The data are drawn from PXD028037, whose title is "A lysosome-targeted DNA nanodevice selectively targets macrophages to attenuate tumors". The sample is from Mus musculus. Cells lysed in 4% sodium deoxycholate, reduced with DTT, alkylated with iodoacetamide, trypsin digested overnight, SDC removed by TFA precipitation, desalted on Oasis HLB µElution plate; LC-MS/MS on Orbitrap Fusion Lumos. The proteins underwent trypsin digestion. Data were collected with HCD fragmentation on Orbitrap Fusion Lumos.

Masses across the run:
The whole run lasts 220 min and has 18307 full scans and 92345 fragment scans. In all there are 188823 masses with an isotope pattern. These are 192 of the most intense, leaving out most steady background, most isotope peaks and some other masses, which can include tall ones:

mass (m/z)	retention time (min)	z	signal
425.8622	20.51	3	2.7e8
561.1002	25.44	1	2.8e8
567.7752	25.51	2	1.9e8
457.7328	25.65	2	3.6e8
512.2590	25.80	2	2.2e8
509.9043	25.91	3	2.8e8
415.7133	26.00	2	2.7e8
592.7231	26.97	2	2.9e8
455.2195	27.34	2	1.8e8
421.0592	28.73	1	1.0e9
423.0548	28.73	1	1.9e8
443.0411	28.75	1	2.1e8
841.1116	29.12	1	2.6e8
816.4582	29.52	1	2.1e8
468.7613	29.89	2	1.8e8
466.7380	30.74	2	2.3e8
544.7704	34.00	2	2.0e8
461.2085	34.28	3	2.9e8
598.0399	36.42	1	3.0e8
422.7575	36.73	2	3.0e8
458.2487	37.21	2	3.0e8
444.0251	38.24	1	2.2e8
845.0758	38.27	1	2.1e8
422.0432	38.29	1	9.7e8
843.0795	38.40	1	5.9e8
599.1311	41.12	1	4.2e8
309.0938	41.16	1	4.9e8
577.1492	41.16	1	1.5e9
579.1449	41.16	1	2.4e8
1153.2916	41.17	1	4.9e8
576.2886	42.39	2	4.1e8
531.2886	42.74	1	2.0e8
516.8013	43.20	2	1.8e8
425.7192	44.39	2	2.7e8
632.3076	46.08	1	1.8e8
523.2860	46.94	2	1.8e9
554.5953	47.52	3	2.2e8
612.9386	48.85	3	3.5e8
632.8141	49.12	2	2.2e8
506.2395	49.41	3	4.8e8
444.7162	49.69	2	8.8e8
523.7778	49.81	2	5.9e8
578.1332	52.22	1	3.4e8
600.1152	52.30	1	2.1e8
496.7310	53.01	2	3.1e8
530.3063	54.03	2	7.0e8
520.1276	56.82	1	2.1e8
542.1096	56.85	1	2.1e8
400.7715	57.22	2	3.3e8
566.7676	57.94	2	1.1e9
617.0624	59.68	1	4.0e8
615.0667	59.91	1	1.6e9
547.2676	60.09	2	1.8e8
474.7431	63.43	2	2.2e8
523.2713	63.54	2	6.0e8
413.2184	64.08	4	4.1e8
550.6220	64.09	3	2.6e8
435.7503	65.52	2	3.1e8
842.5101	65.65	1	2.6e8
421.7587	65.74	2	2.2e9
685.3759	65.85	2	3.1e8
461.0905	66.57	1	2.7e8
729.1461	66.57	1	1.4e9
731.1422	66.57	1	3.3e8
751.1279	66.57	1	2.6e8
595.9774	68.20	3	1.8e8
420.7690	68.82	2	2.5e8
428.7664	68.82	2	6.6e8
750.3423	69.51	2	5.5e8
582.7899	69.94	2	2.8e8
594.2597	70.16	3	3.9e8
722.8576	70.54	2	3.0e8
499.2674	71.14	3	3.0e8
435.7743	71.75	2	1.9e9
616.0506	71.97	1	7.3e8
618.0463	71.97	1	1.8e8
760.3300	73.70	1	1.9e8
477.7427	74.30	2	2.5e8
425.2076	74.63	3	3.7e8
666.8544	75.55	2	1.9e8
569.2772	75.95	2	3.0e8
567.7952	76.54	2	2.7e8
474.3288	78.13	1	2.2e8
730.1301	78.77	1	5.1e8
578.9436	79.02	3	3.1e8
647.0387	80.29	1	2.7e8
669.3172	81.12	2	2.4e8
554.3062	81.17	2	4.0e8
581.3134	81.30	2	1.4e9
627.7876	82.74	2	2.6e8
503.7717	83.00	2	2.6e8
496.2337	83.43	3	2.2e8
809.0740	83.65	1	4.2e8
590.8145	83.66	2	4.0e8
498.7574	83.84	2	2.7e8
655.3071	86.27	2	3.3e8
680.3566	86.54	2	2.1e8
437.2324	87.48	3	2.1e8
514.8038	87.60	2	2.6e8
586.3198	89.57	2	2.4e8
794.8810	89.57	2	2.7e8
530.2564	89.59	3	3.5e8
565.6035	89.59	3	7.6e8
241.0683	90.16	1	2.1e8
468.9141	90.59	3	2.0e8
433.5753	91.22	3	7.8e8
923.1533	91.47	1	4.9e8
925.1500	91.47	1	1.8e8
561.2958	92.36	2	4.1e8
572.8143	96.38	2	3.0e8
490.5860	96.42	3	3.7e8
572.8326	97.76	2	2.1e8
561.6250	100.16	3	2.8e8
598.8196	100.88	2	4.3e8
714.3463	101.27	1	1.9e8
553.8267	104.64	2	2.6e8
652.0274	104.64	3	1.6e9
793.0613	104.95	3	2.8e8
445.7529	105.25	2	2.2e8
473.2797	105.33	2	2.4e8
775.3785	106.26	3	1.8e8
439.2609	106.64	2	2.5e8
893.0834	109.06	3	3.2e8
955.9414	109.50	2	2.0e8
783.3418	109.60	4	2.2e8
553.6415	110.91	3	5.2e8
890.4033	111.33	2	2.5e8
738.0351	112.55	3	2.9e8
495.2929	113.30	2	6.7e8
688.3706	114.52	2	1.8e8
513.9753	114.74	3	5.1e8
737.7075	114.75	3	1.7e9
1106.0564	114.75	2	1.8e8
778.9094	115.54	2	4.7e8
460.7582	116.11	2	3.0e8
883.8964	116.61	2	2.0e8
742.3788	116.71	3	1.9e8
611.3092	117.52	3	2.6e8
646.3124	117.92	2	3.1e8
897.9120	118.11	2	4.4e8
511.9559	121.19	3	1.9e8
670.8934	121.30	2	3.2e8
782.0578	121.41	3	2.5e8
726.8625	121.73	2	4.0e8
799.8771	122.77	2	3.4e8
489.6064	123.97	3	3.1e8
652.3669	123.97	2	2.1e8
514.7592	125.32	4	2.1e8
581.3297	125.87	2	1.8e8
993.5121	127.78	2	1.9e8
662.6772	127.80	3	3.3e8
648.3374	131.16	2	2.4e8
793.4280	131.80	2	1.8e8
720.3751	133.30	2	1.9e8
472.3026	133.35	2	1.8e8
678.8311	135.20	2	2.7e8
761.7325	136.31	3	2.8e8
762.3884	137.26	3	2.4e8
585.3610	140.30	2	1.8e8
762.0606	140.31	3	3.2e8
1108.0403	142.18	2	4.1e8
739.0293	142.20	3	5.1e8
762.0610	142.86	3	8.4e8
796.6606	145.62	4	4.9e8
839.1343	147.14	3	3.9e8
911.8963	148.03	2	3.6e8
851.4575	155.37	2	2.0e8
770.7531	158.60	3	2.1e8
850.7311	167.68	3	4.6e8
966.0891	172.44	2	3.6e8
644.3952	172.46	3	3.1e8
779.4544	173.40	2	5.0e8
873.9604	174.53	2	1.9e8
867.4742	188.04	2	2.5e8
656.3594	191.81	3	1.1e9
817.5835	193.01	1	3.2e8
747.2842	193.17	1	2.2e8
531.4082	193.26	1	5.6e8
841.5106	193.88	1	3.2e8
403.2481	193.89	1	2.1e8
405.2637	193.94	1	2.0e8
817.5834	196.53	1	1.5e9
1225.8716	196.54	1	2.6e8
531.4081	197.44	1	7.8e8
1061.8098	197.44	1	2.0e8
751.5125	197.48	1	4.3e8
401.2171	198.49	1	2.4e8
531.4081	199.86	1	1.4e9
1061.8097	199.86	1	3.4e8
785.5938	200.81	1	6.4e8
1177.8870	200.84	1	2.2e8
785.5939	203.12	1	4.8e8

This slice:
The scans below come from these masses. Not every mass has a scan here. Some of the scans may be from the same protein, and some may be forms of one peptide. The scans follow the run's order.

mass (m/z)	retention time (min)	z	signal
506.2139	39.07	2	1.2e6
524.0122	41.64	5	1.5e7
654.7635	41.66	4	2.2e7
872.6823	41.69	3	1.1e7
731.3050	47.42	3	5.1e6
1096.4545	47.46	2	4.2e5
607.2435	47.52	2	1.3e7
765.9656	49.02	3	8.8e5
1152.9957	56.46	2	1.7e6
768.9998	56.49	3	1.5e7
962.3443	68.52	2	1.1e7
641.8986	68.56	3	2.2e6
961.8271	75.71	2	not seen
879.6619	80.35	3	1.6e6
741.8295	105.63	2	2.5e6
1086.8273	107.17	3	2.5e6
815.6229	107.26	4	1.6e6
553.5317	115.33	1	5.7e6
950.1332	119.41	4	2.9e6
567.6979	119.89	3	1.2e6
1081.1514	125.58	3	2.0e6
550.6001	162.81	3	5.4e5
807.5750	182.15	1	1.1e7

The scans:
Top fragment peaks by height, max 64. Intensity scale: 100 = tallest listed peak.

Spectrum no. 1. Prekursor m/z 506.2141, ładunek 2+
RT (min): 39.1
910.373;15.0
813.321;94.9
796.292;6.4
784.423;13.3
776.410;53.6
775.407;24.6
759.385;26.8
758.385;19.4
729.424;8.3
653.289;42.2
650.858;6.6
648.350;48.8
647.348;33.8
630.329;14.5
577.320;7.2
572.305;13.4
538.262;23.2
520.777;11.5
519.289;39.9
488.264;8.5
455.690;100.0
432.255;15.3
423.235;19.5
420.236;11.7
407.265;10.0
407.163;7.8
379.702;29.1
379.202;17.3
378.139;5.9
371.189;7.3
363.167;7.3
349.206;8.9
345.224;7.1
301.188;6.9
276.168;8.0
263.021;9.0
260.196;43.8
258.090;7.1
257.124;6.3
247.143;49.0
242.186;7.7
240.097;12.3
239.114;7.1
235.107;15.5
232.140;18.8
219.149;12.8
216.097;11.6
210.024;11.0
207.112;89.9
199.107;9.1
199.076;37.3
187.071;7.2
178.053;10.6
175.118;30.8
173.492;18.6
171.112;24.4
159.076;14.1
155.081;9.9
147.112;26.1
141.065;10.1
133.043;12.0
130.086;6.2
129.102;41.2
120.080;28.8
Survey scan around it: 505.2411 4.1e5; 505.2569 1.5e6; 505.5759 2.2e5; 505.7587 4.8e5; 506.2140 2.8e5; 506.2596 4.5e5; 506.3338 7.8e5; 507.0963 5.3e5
Identified fragments: y1 175.12, y2 276.17, y3 423.24, y4 538.26, y5 653.29, y6 813.32, y6²⁺ 407.16, y7 910.37, y7²⁺ 455.69, b2 199.11, y6-NH3 796.29, a2 171.11, imm(F) 120.08, imm(C(cam)) 133.04
Assignment: TPC[+57.0215]DDFTR
Match confidence: confident
Close rivals: none close
From: Progranulin (Grn, P28798)

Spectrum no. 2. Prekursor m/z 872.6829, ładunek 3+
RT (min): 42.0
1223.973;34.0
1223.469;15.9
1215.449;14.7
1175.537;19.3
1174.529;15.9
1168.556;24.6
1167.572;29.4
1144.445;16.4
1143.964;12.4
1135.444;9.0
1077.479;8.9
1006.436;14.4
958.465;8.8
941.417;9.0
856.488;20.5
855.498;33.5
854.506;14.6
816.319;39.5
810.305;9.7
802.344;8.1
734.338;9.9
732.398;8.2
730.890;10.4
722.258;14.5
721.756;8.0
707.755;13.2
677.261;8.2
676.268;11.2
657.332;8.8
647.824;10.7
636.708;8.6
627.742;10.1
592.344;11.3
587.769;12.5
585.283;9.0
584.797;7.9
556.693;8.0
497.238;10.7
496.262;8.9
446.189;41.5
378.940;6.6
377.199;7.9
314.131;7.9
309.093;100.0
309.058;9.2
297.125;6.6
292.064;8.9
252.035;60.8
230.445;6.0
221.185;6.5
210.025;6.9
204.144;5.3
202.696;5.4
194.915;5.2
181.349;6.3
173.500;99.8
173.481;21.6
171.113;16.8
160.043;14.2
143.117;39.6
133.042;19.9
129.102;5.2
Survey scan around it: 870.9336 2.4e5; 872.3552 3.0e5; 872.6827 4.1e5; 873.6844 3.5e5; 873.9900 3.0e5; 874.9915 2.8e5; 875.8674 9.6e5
Identified fragments: y3 377.20, y6 802.34, y8 1006.44, y9 1077.48, y10 1174.53, y10²⁺ 587.77, y13²⁺ 816.32, y15²⁺ 941.42, y19²⁺ 1223.47, b2 171.11, b11²⁺ 721.76, y1-H2O 129.10, y4-NH3 497.24, a2 143.12, imm(C(cam)) 133.04, y10 isotope 1175.54, y19²⁺ isotope 1223.97
Assignment: AVC[+57.0215]C[+57.0215]EDHIHC[+57.0215]C[+57.0215]PAGFQC[+57.0215]HTEK
Match confidence: probable
Close rivals: none close
From: Progranulin (Grn, P28798)

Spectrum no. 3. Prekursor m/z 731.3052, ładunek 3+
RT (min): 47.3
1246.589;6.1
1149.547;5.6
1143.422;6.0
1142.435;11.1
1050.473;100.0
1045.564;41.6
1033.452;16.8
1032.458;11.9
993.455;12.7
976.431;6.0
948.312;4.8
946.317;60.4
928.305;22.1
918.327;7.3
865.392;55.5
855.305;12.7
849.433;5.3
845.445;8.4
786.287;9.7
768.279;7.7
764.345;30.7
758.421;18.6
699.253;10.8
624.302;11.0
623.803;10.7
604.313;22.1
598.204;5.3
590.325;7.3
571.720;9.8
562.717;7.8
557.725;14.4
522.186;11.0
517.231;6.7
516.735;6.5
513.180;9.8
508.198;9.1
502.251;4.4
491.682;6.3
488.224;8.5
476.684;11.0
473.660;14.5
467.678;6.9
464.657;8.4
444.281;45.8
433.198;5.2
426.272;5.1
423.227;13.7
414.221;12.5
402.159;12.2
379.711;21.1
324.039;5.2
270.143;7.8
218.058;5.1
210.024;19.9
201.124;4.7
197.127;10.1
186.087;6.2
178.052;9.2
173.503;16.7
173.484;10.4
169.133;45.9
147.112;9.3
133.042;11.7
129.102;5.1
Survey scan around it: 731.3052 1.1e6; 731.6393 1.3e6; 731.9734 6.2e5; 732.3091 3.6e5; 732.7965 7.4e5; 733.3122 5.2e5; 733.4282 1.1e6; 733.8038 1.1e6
Identified fragments: y1 147.11, y4 444.28, y5 604.31, y6 764.35, y7 865.39, y7²⁺ 433.20, y8 993.46, y9 1050.47, y10 1149.55, y11 1246.59, y11²⁺ 623.80, b2 218.06, b5 598.20, b6 699.25, b7 786.29, b8 946.32, b8²⁺ 473.66, b9²⁺ 522.19, b10 1142.44, b10²⁺ 571.72, y1-H2O 129.10, y4-H2O 426.27, y8-NH3 976.43, y8-H2O²⁺ 488.22, y9-H2O 1032.46, y9-NH3 1033.45, y9-H2O²⁺ 516.74, y9-NH3²⁺ 517.23, b7-H2O 768.28, b8-H2O 928.31, b8-H2O²⁺ 464.66, b9-H2O²⁺ 513.18, b10-H2O²⁺ 562.72, int PV-CO 169.13, int GQ 186.09, int PV 197.13, int SL 201.12, imm(C(cam)) 133.04, y11²⁺ isotope 624.30
Assignment: GC[+57.0215]DQHTSC[+57.0215]PVGQTC[+57.0215]C[+57.0215]PSLK
Match confidence: confident
Close rivals: none close
From: Progranulin (Grn, P28798)

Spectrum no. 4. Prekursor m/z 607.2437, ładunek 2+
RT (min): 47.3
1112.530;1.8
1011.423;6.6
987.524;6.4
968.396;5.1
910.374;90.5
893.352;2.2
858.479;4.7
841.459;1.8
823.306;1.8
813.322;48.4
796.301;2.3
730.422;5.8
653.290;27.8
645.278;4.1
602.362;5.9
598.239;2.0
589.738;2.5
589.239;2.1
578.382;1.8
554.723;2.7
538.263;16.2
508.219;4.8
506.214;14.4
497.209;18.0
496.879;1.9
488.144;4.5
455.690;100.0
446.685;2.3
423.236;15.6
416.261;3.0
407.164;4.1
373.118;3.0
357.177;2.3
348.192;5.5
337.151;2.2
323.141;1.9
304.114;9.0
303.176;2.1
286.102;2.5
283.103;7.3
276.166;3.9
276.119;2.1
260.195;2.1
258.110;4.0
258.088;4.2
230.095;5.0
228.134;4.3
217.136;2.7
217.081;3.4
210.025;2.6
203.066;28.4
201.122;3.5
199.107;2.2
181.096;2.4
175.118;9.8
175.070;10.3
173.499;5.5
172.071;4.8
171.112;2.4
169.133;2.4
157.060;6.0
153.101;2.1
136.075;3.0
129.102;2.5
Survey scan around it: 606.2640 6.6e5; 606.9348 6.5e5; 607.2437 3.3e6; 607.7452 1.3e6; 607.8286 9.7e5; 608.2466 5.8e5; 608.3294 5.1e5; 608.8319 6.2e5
Relative to scan 1, this peptide measures about 202.06 Da heavier. Recurring here: scan 1's y2, y3, y4, y5, y6, y6²⁺, y7 and y7²⁺.
Identified fragments: y1 175.12, y2 276.17, y3 423.24, y4 538.26, y5 653.29, y6 813.32, y6²⁺ 407.16, y7 910.37, y7²⁺ 455.69, y8 1011.42, y8²⁺ 506.21, b2 203.07, b3 304.11, y6-NH3 796.30, y7-NH3 893.35, y7-H2O²⁺ 446.69, y8-H2O²⁺ 497.21, y9-H2O²⁺ 554.72, b3-H2O 286.10, a2 175.07, a3 276.12, precursor-H2O²⁺ 598.24, int TP-CO 171.11, int TP-H2O 181.10, int TP 199.11, int DT 217.08, int PC[+57.0215]D 373.12, int PC[+57.0215]DD 488.14
Assignment: SDTPC[+57.0215]DDFTR
Match confidence: confident
Close rivals: none close
From: Progranulin (Grn, P28798)

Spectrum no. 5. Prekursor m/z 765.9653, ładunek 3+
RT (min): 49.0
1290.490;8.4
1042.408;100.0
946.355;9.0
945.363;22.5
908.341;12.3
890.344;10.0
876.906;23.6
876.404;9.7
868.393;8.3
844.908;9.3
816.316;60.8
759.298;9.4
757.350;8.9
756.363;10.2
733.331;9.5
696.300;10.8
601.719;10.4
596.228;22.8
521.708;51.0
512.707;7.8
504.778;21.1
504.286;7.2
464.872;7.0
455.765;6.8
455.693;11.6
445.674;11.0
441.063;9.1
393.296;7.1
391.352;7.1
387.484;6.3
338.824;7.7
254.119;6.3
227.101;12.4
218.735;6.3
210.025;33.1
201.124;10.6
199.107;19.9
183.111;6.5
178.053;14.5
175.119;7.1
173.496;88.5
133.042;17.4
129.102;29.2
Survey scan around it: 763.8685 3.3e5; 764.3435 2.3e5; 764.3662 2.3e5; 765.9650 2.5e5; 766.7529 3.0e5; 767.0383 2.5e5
Identified fragments: y1 175.12, y4 596.23, y5 759.30, y6 816.32, y7 945.36, y8 1042.41, y8²⁺ 521.71, y9²⁺ 601.72, b7 908.34, y8-H2O²⁺ 512.71, b7-H2O 890.34, b7-H2O²⁺ 445.67, a2 201.12, int PE-CO 199.11, int PE 227.10, imm(C(cam)) 133.04
Assignment: EVKC[+57.0215]DM[+15.9949]EVSC[+57.0215]PEGYTC[+57.0215]C[+57.0215]R
Match confidence: probable
Close rivals: none close
From: Progranulin (Grn, P28798)

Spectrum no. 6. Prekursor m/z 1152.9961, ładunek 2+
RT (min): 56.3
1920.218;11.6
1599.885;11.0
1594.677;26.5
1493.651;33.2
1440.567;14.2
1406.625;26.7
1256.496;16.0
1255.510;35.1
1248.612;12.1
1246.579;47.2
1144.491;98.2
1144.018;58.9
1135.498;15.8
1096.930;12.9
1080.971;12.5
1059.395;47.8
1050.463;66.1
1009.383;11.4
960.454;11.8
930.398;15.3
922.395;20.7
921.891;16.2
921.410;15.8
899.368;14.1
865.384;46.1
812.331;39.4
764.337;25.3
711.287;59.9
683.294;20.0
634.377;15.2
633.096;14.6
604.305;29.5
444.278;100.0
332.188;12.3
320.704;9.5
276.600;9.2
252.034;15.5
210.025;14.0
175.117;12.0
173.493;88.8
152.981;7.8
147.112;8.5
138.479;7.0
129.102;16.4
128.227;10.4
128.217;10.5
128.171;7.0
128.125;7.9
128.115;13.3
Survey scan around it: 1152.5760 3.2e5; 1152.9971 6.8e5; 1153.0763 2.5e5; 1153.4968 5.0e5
Compared with scan 3, the neutral mass is about 113.08 Da heavier. Recurring here: that scan's y1, y4, y5, y6, y7, y9 and y11. Shifted by that mass: that scan's b5 to 711.29 (b6 here), b6 to 812.33 (b7 here), b7 to 899.37 (b8 here), b8 to 1059.40 (b9 here), b10 to 1255.51 (b11 here).
Identified fragments: y1 147.11, y4 444.28, y5 604.31, y6 764.34, y7 865.38, y9 1050.46, y11 1246.58, y12 1406.63, y13 1493.65, y14 1594.68, y16²⁺ 930.40, b6 711.29, b7 812.33, b8 899.37, b9 1059.40, b11 1255.51, b13 1440.57, y1-H2O 129.10, y16-H2O²⁺ 921.41, y16-NH3²⁺ 921.89, precursor-NH3²⁺ 1144.49, y16-NH3²⁺ isotope 922.40
Assignment: IGC[+57.0215]DQHTSC[+57.0215]PVGQTC[+57.0215]C[+57.0215]PSLK
Match confidence: confident
Close rivals: none close
From: Progranulin (Grn, P28798)

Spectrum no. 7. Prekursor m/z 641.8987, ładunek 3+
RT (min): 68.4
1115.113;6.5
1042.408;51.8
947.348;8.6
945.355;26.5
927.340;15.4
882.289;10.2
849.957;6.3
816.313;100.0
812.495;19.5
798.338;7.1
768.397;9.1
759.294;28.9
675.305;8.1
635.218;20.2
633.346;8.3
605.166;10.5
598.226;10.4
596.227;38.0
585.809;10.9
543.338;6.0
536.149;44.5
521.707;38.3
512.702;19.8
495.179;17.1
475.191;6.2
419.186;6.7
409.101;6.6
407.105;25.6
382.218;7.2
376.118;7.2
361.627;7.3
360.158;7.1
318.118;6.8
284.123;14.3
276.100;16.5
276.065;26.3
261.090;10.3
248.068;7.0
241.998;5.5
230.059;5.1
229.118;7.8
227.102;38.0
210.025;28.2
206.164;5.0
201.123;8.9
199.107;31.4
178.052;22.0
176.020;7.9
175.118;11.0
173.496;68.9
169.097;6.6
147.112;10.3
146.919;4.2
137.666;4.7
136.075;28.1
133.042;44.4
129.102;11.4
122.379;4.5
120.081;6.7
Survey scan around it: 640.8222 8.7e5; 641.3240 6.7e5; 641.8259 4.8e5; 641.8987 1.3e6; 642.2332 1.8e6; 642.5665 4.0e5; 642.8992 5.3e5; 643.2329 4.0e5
Compared with scan 5, the neutral mass is about 372.20 Da lighter. Shared peaks include scan 5's y1, y4, y5, y6, y7, y8 and y8²⁺. Shifted by that mass: scan 5's b7 to 536.15 (b4 here).
Identified fragments: y1 175.12, y3 495.18, y4 596.23, y5 759.29, y6 816.31, y7 945.36, y8 1042.41, y8²⁺ 521.71, b2 276.07, b3 407.11, b4 536.15, b5 635.22, y7-H2O 927.34, y8-H2O²⁺ 512.70, a1 133.04, a2 248.07, int PE-CO 199.11, int EV-CO 201.12, int PE 227.10, int EV 229.12, int ME 261.09, int PEG 284.12, int MEV 360.16, int DME 376.12, imm(Y) 136.08
Assignment: C[+57.0215]DMEVSC[+57.0215]PEGYTC[+57.0215]C[+57.0215]R
Match confidence: confident
Close rivals: none close
From: Progranulin (Grn, P28798)

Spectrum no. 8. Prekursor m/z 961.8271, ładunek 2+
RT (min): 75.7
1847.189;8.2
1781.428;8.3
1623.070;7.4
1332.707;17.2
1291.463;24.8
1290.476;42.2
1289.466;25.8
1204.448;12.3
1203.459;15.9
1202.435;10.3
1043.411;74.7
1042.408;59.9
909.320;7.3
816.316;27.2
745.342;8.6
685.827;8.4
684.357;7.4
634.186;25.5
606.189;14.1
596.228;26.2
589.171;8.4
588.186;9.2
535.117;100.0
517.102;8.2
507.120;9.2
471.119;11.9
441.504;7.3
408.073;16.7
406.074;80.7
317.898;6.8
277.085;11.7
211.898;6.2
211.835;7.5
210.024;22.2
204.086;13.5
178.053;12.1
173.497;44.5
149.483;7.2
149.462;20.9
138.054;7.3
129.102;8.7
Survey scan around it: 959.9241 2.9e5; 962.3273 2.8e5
Compared with scan 7, the neutral mass is about 1.03 Da lighter. Shared peaks include scan 7's y4, y6 and y8. Moved by the same mass: that scan's b3 to 406.07, b4 to 535.12, b5 to 634.19.
Identified fragments: y4 596.23, y6 816.32, y8 1042.41, y9 1202.44, y10 1289.47, b3 406.07, b4 535.12, b5 634.19, b4-CH4SO 471.12, b4-H2O 517.10, a4 507.12, a5 606.19, int M[+15.9949]E 277.09, y8 isotope 1043.41
Assignment: C[+39.9949]DM[+15.9949]EVSC[+57.0215]PEGYTC[+57.0215]C[+57.0215]R
Match confidence: likely
Close rivals: none close
From: Progranulin (Grn, P28798), if the peptide is right

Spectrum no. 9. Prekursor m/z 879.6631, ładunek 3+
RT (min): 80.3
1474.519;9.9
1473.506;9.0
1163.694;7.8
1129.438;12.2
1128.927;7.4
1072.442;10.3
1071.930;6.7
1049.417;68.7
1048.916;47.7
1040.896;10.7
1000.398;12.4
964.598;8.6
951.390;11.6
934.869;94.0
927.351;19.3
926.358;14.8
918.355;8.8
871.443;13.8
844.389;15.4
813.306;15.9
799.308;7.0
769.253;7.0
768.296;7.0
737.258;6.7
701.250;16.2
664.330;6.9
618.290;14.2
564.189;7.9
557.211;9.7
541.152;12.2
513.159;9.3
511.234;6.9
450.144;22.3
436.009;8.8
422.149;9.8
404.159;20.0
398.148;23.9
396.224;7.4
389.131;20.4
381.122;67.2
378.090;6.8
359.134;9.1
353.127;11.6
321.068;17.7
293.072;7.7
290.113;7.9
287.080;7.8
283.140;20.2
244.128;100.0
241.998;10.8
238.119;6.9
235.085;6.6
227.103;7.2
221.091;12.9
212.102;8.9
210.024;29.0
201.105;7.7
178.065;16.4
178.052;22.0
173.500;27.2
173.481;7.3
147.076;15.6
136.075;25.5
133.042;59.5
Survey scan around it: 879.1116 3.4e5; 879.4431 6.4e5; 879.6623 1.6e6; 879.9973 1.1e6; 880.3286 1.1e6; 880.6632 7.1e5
Identified fragments: y1 147.08, y2 244.13, y3 404.16, y4 564.19, y5 701.25, y7 951.39, y11 1473.51, y11²⁺ 737.26, y15²⁺ 934.87, y17²⁺ 1048.92, y18²⁺ 1128.93, b2 221.09, b3 381.12, b4 541.15, y2-NH3 227.10, y15-NH3²⁺ 926.36, a3 353.13, a4 513.16, int PN 212.10, int PNA 283.14, int C[+57.0215]C[+57.0215]-CO 293.07, int C[+57.0215]C[+57.0215] 321.07, int GC[+57.0215]C[+57.0215] 378.09, int C[+57.0215]PM 389.13, int PNAI 396.22, int PMPNA 511.23, imm(C(cam)) 133.04, imm(Y) 136.08, y17²⁺ isotope 1049.42, y18²⁺ isotope 1129.44, y11 isotope 1474.52
Assignment: YGC[+57.0215]C[+57.0215]PMPNAIC[+57.0215]C[+57.0215]SDHLHC[+57.0215]C[+57.0215]PQ
Match confidence: confident
Close rivals: none close
From: Progranulin (Grn, P28798)

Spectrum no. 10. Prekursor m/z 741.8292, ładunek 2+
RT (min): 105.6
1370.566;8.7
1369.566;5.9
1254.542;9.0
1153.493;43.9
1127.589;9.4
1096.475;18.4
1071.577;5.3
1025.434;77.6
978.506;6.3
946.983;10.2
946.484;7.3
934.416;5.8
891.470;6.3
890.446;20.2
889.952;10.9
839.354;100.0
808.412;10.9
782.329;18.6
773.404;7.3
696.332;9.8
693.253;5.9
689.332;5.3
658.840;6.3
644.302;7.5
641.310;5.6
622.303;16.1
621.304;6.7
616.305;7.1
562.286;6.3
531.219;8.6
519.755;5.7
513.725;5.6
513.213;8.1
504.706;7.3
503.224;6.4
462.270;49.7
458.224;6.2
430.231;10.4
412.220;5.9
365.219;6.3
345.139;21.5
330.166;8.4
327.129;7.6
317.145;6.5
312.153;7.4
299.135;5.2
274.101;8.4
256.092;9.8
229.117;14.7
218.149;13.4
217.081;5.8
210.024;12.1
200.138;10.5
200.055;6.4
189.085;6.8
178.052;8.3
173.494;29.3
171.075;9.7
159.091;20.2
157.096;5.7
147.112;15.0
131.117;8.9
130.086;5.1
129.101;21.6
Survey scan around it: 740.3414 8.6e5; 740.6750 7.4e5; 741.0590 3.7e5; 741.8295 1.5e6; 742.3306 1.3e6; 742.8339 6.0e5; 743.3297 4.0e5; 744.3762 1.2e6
Identified fragments: y1 147.11, y2 218.15, y3 365.22, y4 462.27, y5 622.30, y6 782.33, y7 839.35, y8 1025.43, y8²⁺ 513.21, y9 1096.48, y10 1153.49, y11 1254.54, y12 1369.57, b2 229.12, b3 330.17, b5 458.22, b6 644.30, y1-H2O 129.10, y1-NH3 130.09, y2-H2O 200.14, y8-NH3²⁺ 504.71, b3-H2O 312.15, a5 430.23, a6 616.31, int N[+0.9840]T-CO 189.09, int N[+0.9840]T 217.08, int N[+0.9840]TG-H2O 256.09, int N[+0.9840]TG 274.10, int N[+0.9840]TGA 345.14, imm(W) 159.09, y12 isotope 1370.57
Assignment: LN[+0.9840]TGAWGC[+57.0215]C[+57.0215]PFAK
Match confidence: confident
Close rivals: none close
From: Progranulin (Grn, P28798)

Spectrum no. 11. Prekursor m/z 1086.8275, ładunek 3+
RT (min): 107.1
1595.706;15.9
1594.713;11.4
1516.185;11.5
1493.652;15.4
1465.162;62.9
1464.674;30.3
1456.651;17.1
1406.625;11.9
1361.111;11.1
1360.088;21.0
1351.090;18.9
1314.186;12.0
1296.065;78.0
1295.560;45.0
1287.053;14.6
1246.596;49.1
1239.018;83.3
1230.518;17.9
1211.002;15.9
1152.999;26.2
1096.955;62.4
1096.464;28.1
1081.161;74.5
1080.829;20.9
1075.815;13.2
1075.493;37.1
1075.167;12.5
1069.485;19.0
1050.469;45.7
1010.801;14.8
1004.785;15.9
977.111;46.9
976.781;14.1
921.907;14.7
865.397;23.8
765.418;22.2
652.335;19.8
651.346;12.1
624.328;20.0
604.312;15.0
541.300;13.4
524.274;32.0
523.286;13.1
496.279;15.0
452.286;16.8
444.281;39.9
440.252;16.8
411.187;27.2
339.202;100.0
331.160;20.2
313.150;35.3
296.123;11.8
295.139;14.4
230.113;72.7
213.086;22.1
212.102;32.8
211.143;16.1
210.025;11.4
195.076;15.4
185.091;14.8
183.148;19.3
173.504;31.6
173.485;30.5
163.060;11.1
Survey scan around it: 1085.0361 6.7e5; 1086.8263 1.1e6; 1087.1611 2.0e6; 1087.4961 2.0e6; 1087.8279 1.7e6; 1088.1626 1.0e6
Against scan 6, this peptide measures about 953.48 Da heavier. Recurring here: scan 6's y4, y5, y7, y9, y11, y12 and y13.
Identified fragments: y4 444.28, y5 604.31, y7 865.40, y9 1050.47, y11 1246.60, y12 1406.63, y13 1493.65, y14 1594.71, y19²⁺ 1096.46, y20²⁺ 1153.00, y22²⁺ 1239.02, y23²⁺ 1295.56, y26²⁺ 1464.67, y26³⁺ 976.78, b2 230.11, b3 331.16, b5 541.30, b26²⁺ 1456.65, y16-NH3²⁺ 921.91, y22-NH3²⁺ 1230.52, y23-NH3²⁺ 1287.05, y24-NH3²⁺ 1351.09, b2-H2O 212.10, b2-NH3 213.09, b3-H2O 313.15, b4-NH3 411.19, b5-H2O 523.29, b5-NH3 524.27, b6-H2O 651.35, b6-NH3 652.34, b7-NH3 765.42, precursor-H2O³⁺ 1080.83, precursor-NH3³⁺ 1081.16, int PL-CO 183.15, int PS 185.09, int PL 211.14, int PLQ 339.20, int TPLQ 440.25, int PLQI 452.29, y26³⁺ isotope 977.11, y23²⁺ isotope 1296.07, y14 isotope 1595.71
Assignment: QTTPLQIGDIGC[+57.0215]DQHTSC[+57.0215]PVGQTC[+57.0215]C[+57.0215]PSLK
Match confidence: confident
Close rivals: none close
From: Progranulin (Grn, P28798)

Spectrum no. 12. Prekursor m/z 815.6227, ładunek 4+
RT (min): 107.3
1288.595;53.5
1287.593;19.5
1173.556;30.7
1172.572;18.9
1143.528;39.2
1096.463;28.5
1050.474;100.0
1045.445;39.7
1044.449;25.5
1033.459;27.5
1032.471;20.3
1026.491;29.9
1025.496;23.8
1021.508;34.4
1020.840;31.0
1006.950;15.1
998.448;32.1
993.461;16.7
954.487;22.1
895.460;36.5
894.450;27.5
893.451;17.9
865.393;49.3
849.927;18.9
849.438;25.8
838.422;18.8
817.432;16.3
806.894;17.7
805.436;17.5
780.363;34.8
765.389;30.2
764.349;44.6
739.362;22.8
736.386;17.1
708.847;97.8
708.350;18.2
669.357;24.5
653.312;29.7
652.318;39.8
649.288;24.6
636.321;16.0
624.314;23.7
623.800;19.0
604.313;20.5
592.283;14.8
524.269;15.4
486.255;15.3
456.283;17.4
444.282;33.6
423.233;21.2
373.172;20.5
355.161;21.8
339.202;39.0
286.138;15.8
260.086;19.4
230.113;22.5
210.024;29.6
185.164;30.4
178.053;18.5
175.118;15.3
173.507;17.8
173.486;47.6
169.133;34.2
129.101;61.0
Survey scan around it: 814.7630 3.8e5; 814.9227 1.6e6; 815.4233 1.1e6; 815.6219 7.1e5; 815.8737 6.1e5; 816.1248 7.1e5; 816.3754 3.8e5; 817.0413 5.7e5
Identified fragments: y4 444.28, y5 604.31, y6 764.35, y7 865.39, y8 993.46, y9 1050.47, y11²⁺ 623.80, y19²⁺ 1096.46, b2 230.11, b6 669.36, b9 954.49, b18²⁺ 1006.95, y1-H2O 129.10, y9-H2O 1032.47, y9-NH3 1033.46, b5-NH3 524.27, int IGD 286.14, int PLQ 339.20
Assignment: QTTPLQIGDIGC[+57.0215]DQHTSC[+57.0215]PVGQTC[+57.0215]C[+57.0215]PSLK via the M+1 peak
Match confidence: probable
Close rivals: none close
From: Progranulin (Grn, P28798)

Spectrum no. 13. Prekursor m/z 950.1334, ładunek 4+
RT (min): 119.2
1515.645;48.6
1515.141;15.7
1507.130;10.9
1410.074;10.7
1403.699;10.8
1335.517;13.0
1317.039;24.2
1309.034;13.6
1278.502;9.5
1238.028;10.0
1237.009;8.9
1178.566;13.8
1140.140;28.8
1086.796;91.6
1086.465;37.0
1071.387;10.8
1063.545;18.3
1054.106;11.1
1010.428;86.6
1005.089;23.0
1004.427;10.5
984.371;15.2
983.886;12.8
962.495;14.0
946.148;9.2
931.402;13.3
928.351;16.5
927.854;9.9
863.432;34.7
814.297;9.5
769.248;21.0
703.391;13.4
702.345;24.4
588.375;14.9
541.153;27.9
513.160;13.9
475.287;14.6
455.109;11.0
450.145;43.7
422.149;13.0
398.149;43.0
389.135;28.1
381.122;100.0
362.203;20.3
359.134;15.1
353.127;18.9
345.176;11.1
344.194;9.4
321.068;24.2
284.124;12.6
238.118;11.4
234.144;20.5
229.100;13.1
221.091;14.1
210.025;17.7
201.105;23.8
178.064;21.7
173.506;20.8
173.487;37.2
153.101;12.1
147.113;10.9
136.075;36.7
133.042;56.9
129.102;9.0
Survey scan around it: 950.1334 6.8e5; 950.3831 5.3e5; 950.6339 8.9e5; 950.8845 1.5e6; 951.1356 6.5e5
Compared with scan 9, the neutral mass is about 1160.54 Da heavier. The peaks in common include that scan's b2, b3 and b4. Moved by the same mass, divided by the ion's charge: scan 9's y15²⁺ to 1515.14 (y25²⁺ here).
Identified fragments: y1 147.11, y2 234.14, y3 362.20, y4 475.29, y5 588.38, y6 703.39, y7 863.43, y8 962.50, y9 1063.55, y10 1178.57, y12 1403.70, y12²⁺ 702.35, y20²⁺ 1237.01, y21²⁺ 1317.04, y25²⁺ 1515.14, y25³⁺ 1010.43, y26³⁺ 1054.11, y27³⁺ 1086.47, b2 221.09, b3 381.12, b4 541.15, b6 769.25, y1-H2O 129.10, y3-H2O 344.19, y3-NH3 345.18, a3 353.13, a4 513.16, int PM-CO 201.11, int PM 229.10, int PN[+0.9840]A 284.12, int C[+57.0215]C[+57.0215] 321.07, imm(C(cam)) 133.04, imm(Y) 136.08, y27³⁺ isotope 1086.80, y25²⁺ isotope 1515.65
Assignment: YGC[+57.0215]C[+57.0215]PMPN[+0.9840]AIC[+57.0215]C[+57.0215]SDHLHC[+57.0215]C[+57.0215]PQDTVC[+57.0215]DLIQSK
Match confidence: probable
Close rivals: none close
From: Progranulin (Grn, P28798)

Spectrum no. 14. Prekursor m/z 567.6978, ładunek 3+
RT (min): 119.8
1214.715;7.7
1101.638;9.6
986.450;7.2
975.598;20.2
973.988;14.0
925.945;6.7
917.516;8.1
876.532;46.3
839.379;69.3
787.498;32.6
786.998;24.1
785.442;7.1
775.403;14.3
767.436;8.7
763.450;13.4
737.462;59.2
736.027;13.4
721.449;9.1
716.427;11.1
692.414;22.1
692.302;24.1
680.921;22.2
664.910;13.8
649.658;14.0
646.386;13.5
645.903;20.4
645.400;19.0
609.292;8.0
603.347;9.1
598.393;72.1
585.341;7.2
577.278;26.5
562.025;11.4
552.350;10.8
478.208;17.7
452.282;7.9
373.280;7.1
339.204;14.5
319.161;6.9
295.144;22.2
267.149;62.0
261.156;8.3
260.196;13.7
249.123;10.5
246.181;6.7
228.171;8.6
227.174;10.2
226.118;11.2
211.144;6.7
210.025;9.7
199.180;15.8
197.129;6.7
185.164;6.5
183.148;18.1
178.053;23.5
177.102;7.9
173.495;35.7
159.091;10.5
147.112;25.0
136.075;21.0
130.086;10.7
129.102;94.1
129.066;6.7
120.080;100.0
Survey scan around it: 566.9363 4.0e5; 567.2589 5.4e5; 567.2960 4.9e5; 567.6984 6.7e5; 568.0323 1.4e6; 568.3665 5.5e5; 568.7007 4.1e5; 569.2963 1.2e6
Identified fragments: y1 147.11, y2 260.20, y3 373.28, y5 598.39, y11²⁺ 645.40, y12²⁺ 680.92, y13²⁺ 737.46, y14²⁺ 787.00, b2 228.17, b10²⁺ 552.35, b12²⁺ 664.91, b13²⁺ 721.45, y1-H2O 129.10, y1-NH3 130.09, b2-NH3 211.14, precursor-NH3³⁺ 562.03, int PQI 339.20, int PLRLPD 692.41, y11²⁺ isotope 645.90, y14²⁺ isotope 787.50
Assignment: KVIAPLRLPDPQILK
Match confidence: confident
Close rivals: none close
From: Progranulin (Grn, P28798)

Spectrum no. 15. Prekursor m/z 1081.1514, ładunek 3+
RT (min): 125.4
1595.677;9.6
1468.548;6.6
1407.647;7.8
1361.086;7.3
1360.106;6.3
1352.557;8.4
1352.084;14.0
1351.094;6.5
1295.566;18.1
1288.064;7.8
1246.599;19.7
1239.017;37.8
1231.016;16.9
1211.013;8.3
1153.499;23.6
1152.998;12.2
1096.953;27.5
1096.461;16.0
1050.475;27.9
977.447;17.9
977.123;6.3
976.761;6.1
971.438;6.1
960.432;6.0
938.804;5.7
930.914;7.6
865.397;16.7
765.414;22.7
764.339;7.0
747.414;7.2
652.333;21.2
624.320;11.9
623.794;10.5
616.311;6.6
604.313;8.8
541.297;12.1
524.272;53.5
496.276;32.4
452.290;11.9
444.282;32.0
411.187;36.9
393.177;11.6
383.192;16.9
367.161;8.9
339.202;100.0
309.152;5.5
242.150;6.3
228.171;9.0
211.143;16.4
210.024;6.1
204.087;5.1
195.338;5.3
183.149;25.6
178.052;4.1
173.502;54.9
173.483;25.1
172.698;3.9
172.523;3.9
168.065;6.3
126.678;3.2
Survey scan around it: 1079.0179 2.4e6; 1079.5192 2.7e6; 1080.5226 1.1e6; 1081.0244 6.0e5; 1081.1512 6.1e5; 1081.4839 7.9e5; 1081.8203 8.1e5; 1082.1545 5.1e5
Compared with scan 11, the neutral mass is about 17.03 Da lighter. Shared peaks include that scan's y5, y7, y9, y11, y19²⁺, y20²⁺, y22²⁺ and y23²⁺. Moved by the same mass: scan 11's b5 to 524.27.
Identified fragments: y4 444.28, y5 604.31, y6 764.34, y7 865.40, y9 1050.48, y11 1246.60, y11²⁺ 623.79, y19²⁺ 1096.46, y20²⁺ 1153.00, y22²⁺ 1239.02, y23²⁺ 1295.57, b4 411.19, b5 524.27, b6 652.33, b7 765.41, y24-NH3²⁺ 1351.09, y25-NH3²⁺ 1407.65, b4-H2O 393.18, b7-H2O 747.41, a4 383.19, a5 496.28, int PLQ 339.20, int PLQI 452.29, y19²⁺ isotope 1096.95, y20²⁺ isotope 1153.50
Assignment: [-17.0265]-QTTPLQIGDIGC[+57.0215]DQHTSC[+57.0215]PVGQTC[+57.0215]C[+57.0215]PSLK
Match confidence: probable
Close rivals: none close
From: Progranulin (Grn, P28798)

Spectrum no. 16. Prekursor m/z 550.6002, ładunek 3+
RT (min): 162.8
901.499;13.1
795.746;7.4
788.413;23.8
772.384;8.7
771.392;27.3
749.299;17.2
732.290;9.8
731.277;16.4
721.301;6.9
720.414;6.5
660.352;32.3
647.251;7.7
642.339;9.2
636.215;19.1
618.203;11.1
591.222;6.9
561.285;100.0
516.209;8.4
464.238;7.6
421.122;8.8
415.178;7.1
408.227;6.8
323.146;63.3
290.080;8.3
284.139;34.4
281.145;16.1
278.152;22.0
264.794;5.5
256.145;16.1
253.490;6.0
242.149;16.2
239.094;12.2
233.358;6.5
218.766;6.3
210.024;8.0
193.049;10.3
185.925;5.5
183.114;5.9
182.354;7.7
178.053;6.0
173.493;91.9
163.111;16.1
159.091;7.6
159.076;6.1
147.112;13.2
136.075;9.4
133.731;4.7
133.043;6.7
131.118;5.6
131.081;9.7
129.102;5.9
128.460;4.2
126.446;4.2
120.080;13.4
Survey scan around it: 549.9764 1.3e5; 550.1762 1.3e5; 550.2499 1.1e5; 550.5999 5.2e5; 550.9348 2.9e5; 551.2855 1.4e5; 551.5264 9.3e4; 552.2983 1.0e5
Identified fragments: y1 147.11, y2 278.15, y3 464.24, y4 561.29, y4²⁺ 281.15, y5 660.35, y6 788.41, y7 901.50, b2 159.08, b6 636.22, b7 749.30, y1-H2O 129.10, y6-NH3 771.39, b6-H2O 618.20, b7-H2O 731.28, a2 131.08, a7 721.30, int LQ 242.15, int PW-CO 256.15, int PW 284.14, int C[+57.0215]E 290.08, int PWM 415.18, int C[+57.0215]EM 421.12, imm(C(cam)) 133.04, imm(W) 159.09
Assignment: GTC[+57.0215]EMGILQVPWMK
Match confidence: confident
Close rivals: none close
From: Progranulin (Grn, P28798)

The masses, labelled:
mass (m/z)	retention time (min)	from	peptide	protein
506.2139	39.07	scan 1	TPC[+57.0215]DDFTR	Grn
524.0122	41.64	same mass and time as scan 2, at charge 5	AVC[+57.0215]C[+57.0215]EDHIHC[+57.0215]C[+57.0215]PAGFQC[+57.0215]HTEK	Grn
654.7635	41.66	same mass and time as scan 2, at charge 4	AVC[+57.0215]C[+57.0215]EDHIHC[+57.0215]C[+57.0215]PAGFQC[+57.0215]HTEK	Grn
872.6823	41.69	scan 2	AVC[+57.0215]C[+57.0215]EDHIHC[+57.0215]C[+57.0215]PAGFQC[+57.0215]HTEK	Grn
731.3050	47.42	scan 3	GC[+57.0215]DQHTSC[+57.0215]PVGQTC[+57.0215]C[+57.0215]PSLK	Grn
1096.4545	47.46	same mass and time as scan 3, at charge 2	GC[+57.0215]DQHTSC[+57.0215]PVGQTC[+57.0215]C[+57.0215]PSLK	Grn
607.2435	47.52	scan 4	SDTPC[+57.0215]DDFTR	Grn
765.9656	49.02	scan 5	EVKC[+57.0215]DM[+15.9949]EVSC[+57.0215]PEGYTC[+57.0215]C[+57.0215]R	Grn
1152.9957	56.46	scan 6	IGC[+57.0215]DQHTSC[+57.0215]PVGQTC[+57.0215]C[+57.0215]PSLK	Grn
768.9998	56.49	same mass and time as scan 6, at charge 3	IGC[+57.0215]DQHTSC[+57.0215]PVGQTC[+57.0215]C[+57.0215]PSLK	Grn
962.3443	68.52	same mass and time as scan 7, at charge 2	C[+57.0215]DMEVSC[+57.0215]PEGYTC[+57.0215]C[+57.0215]R	Grn
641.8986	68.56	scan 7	C[+57.0215]DMEVSC[+57.0215]PEGYTC[+57.0215]C[+57.0215]R	Grn
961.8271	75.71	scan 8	C[+39.9949]DM[+15.9949]EVSC[+57.0215]PEGYTC[+57.0215]C[+57.0215]R (uncertain)	Grn, if the peptide is right
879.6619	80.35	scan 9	YGC[+57.0215]C[+57.0215]PMPNAIC[+57.0215]C[+57.0215]SDHLHC[+57.0215]C[+57.0215]PQ	Grn
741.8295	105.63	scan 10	LN[+0.9840]TGAWGC[+57.0215]C[+57.0215]PFAK	Grn
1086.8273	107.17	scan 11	QTTPLQIGDIGC[+57.0215]DQHTSC[+57.0215]PVGQTC[+57.0215]C[+57.0215]PSLK	Grn
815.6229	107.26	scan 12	QTTPLQIGDIGC[+57.0215]DQHTSC[+57.0215]PVGQTC[+57.0215]C[+57.0215]PSLK via the M+1 peak	Grn
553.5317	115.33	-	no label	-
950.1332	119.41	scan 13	YGC[+57.0215]C[+57.0215]PMPN[+0.9840]AIC[+57.0215]C[+57.0215]SDHLHC[+57.0215]C[+57.0215]PQDTVC[+57.0215]DLIQSK	Grn
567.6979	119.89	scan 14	KVIAPLRLPDPQILK	Grn
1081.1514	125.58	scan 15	[-17.0265]-QTTPLQIGDIGC[+57.0215]DQHTSC[+57.0215]PVGQTC[+57.0215]C[+57.0215]PSLK	Grn
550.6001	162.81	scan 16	GTC[+57.0215]EMGILQVPWMK	Grn
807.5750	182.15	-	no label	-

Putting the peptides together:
- Scans 1, 2, 3, 4, 5, 6, 7, 9, 10, 11, 12, 13, 14, 15 and 16: 13 peptides of Progranulin (Grn, P28798). These scans cover residues 228-258, 279-369 and 431-459 of its 589 residues. Scan 8 may belong here too.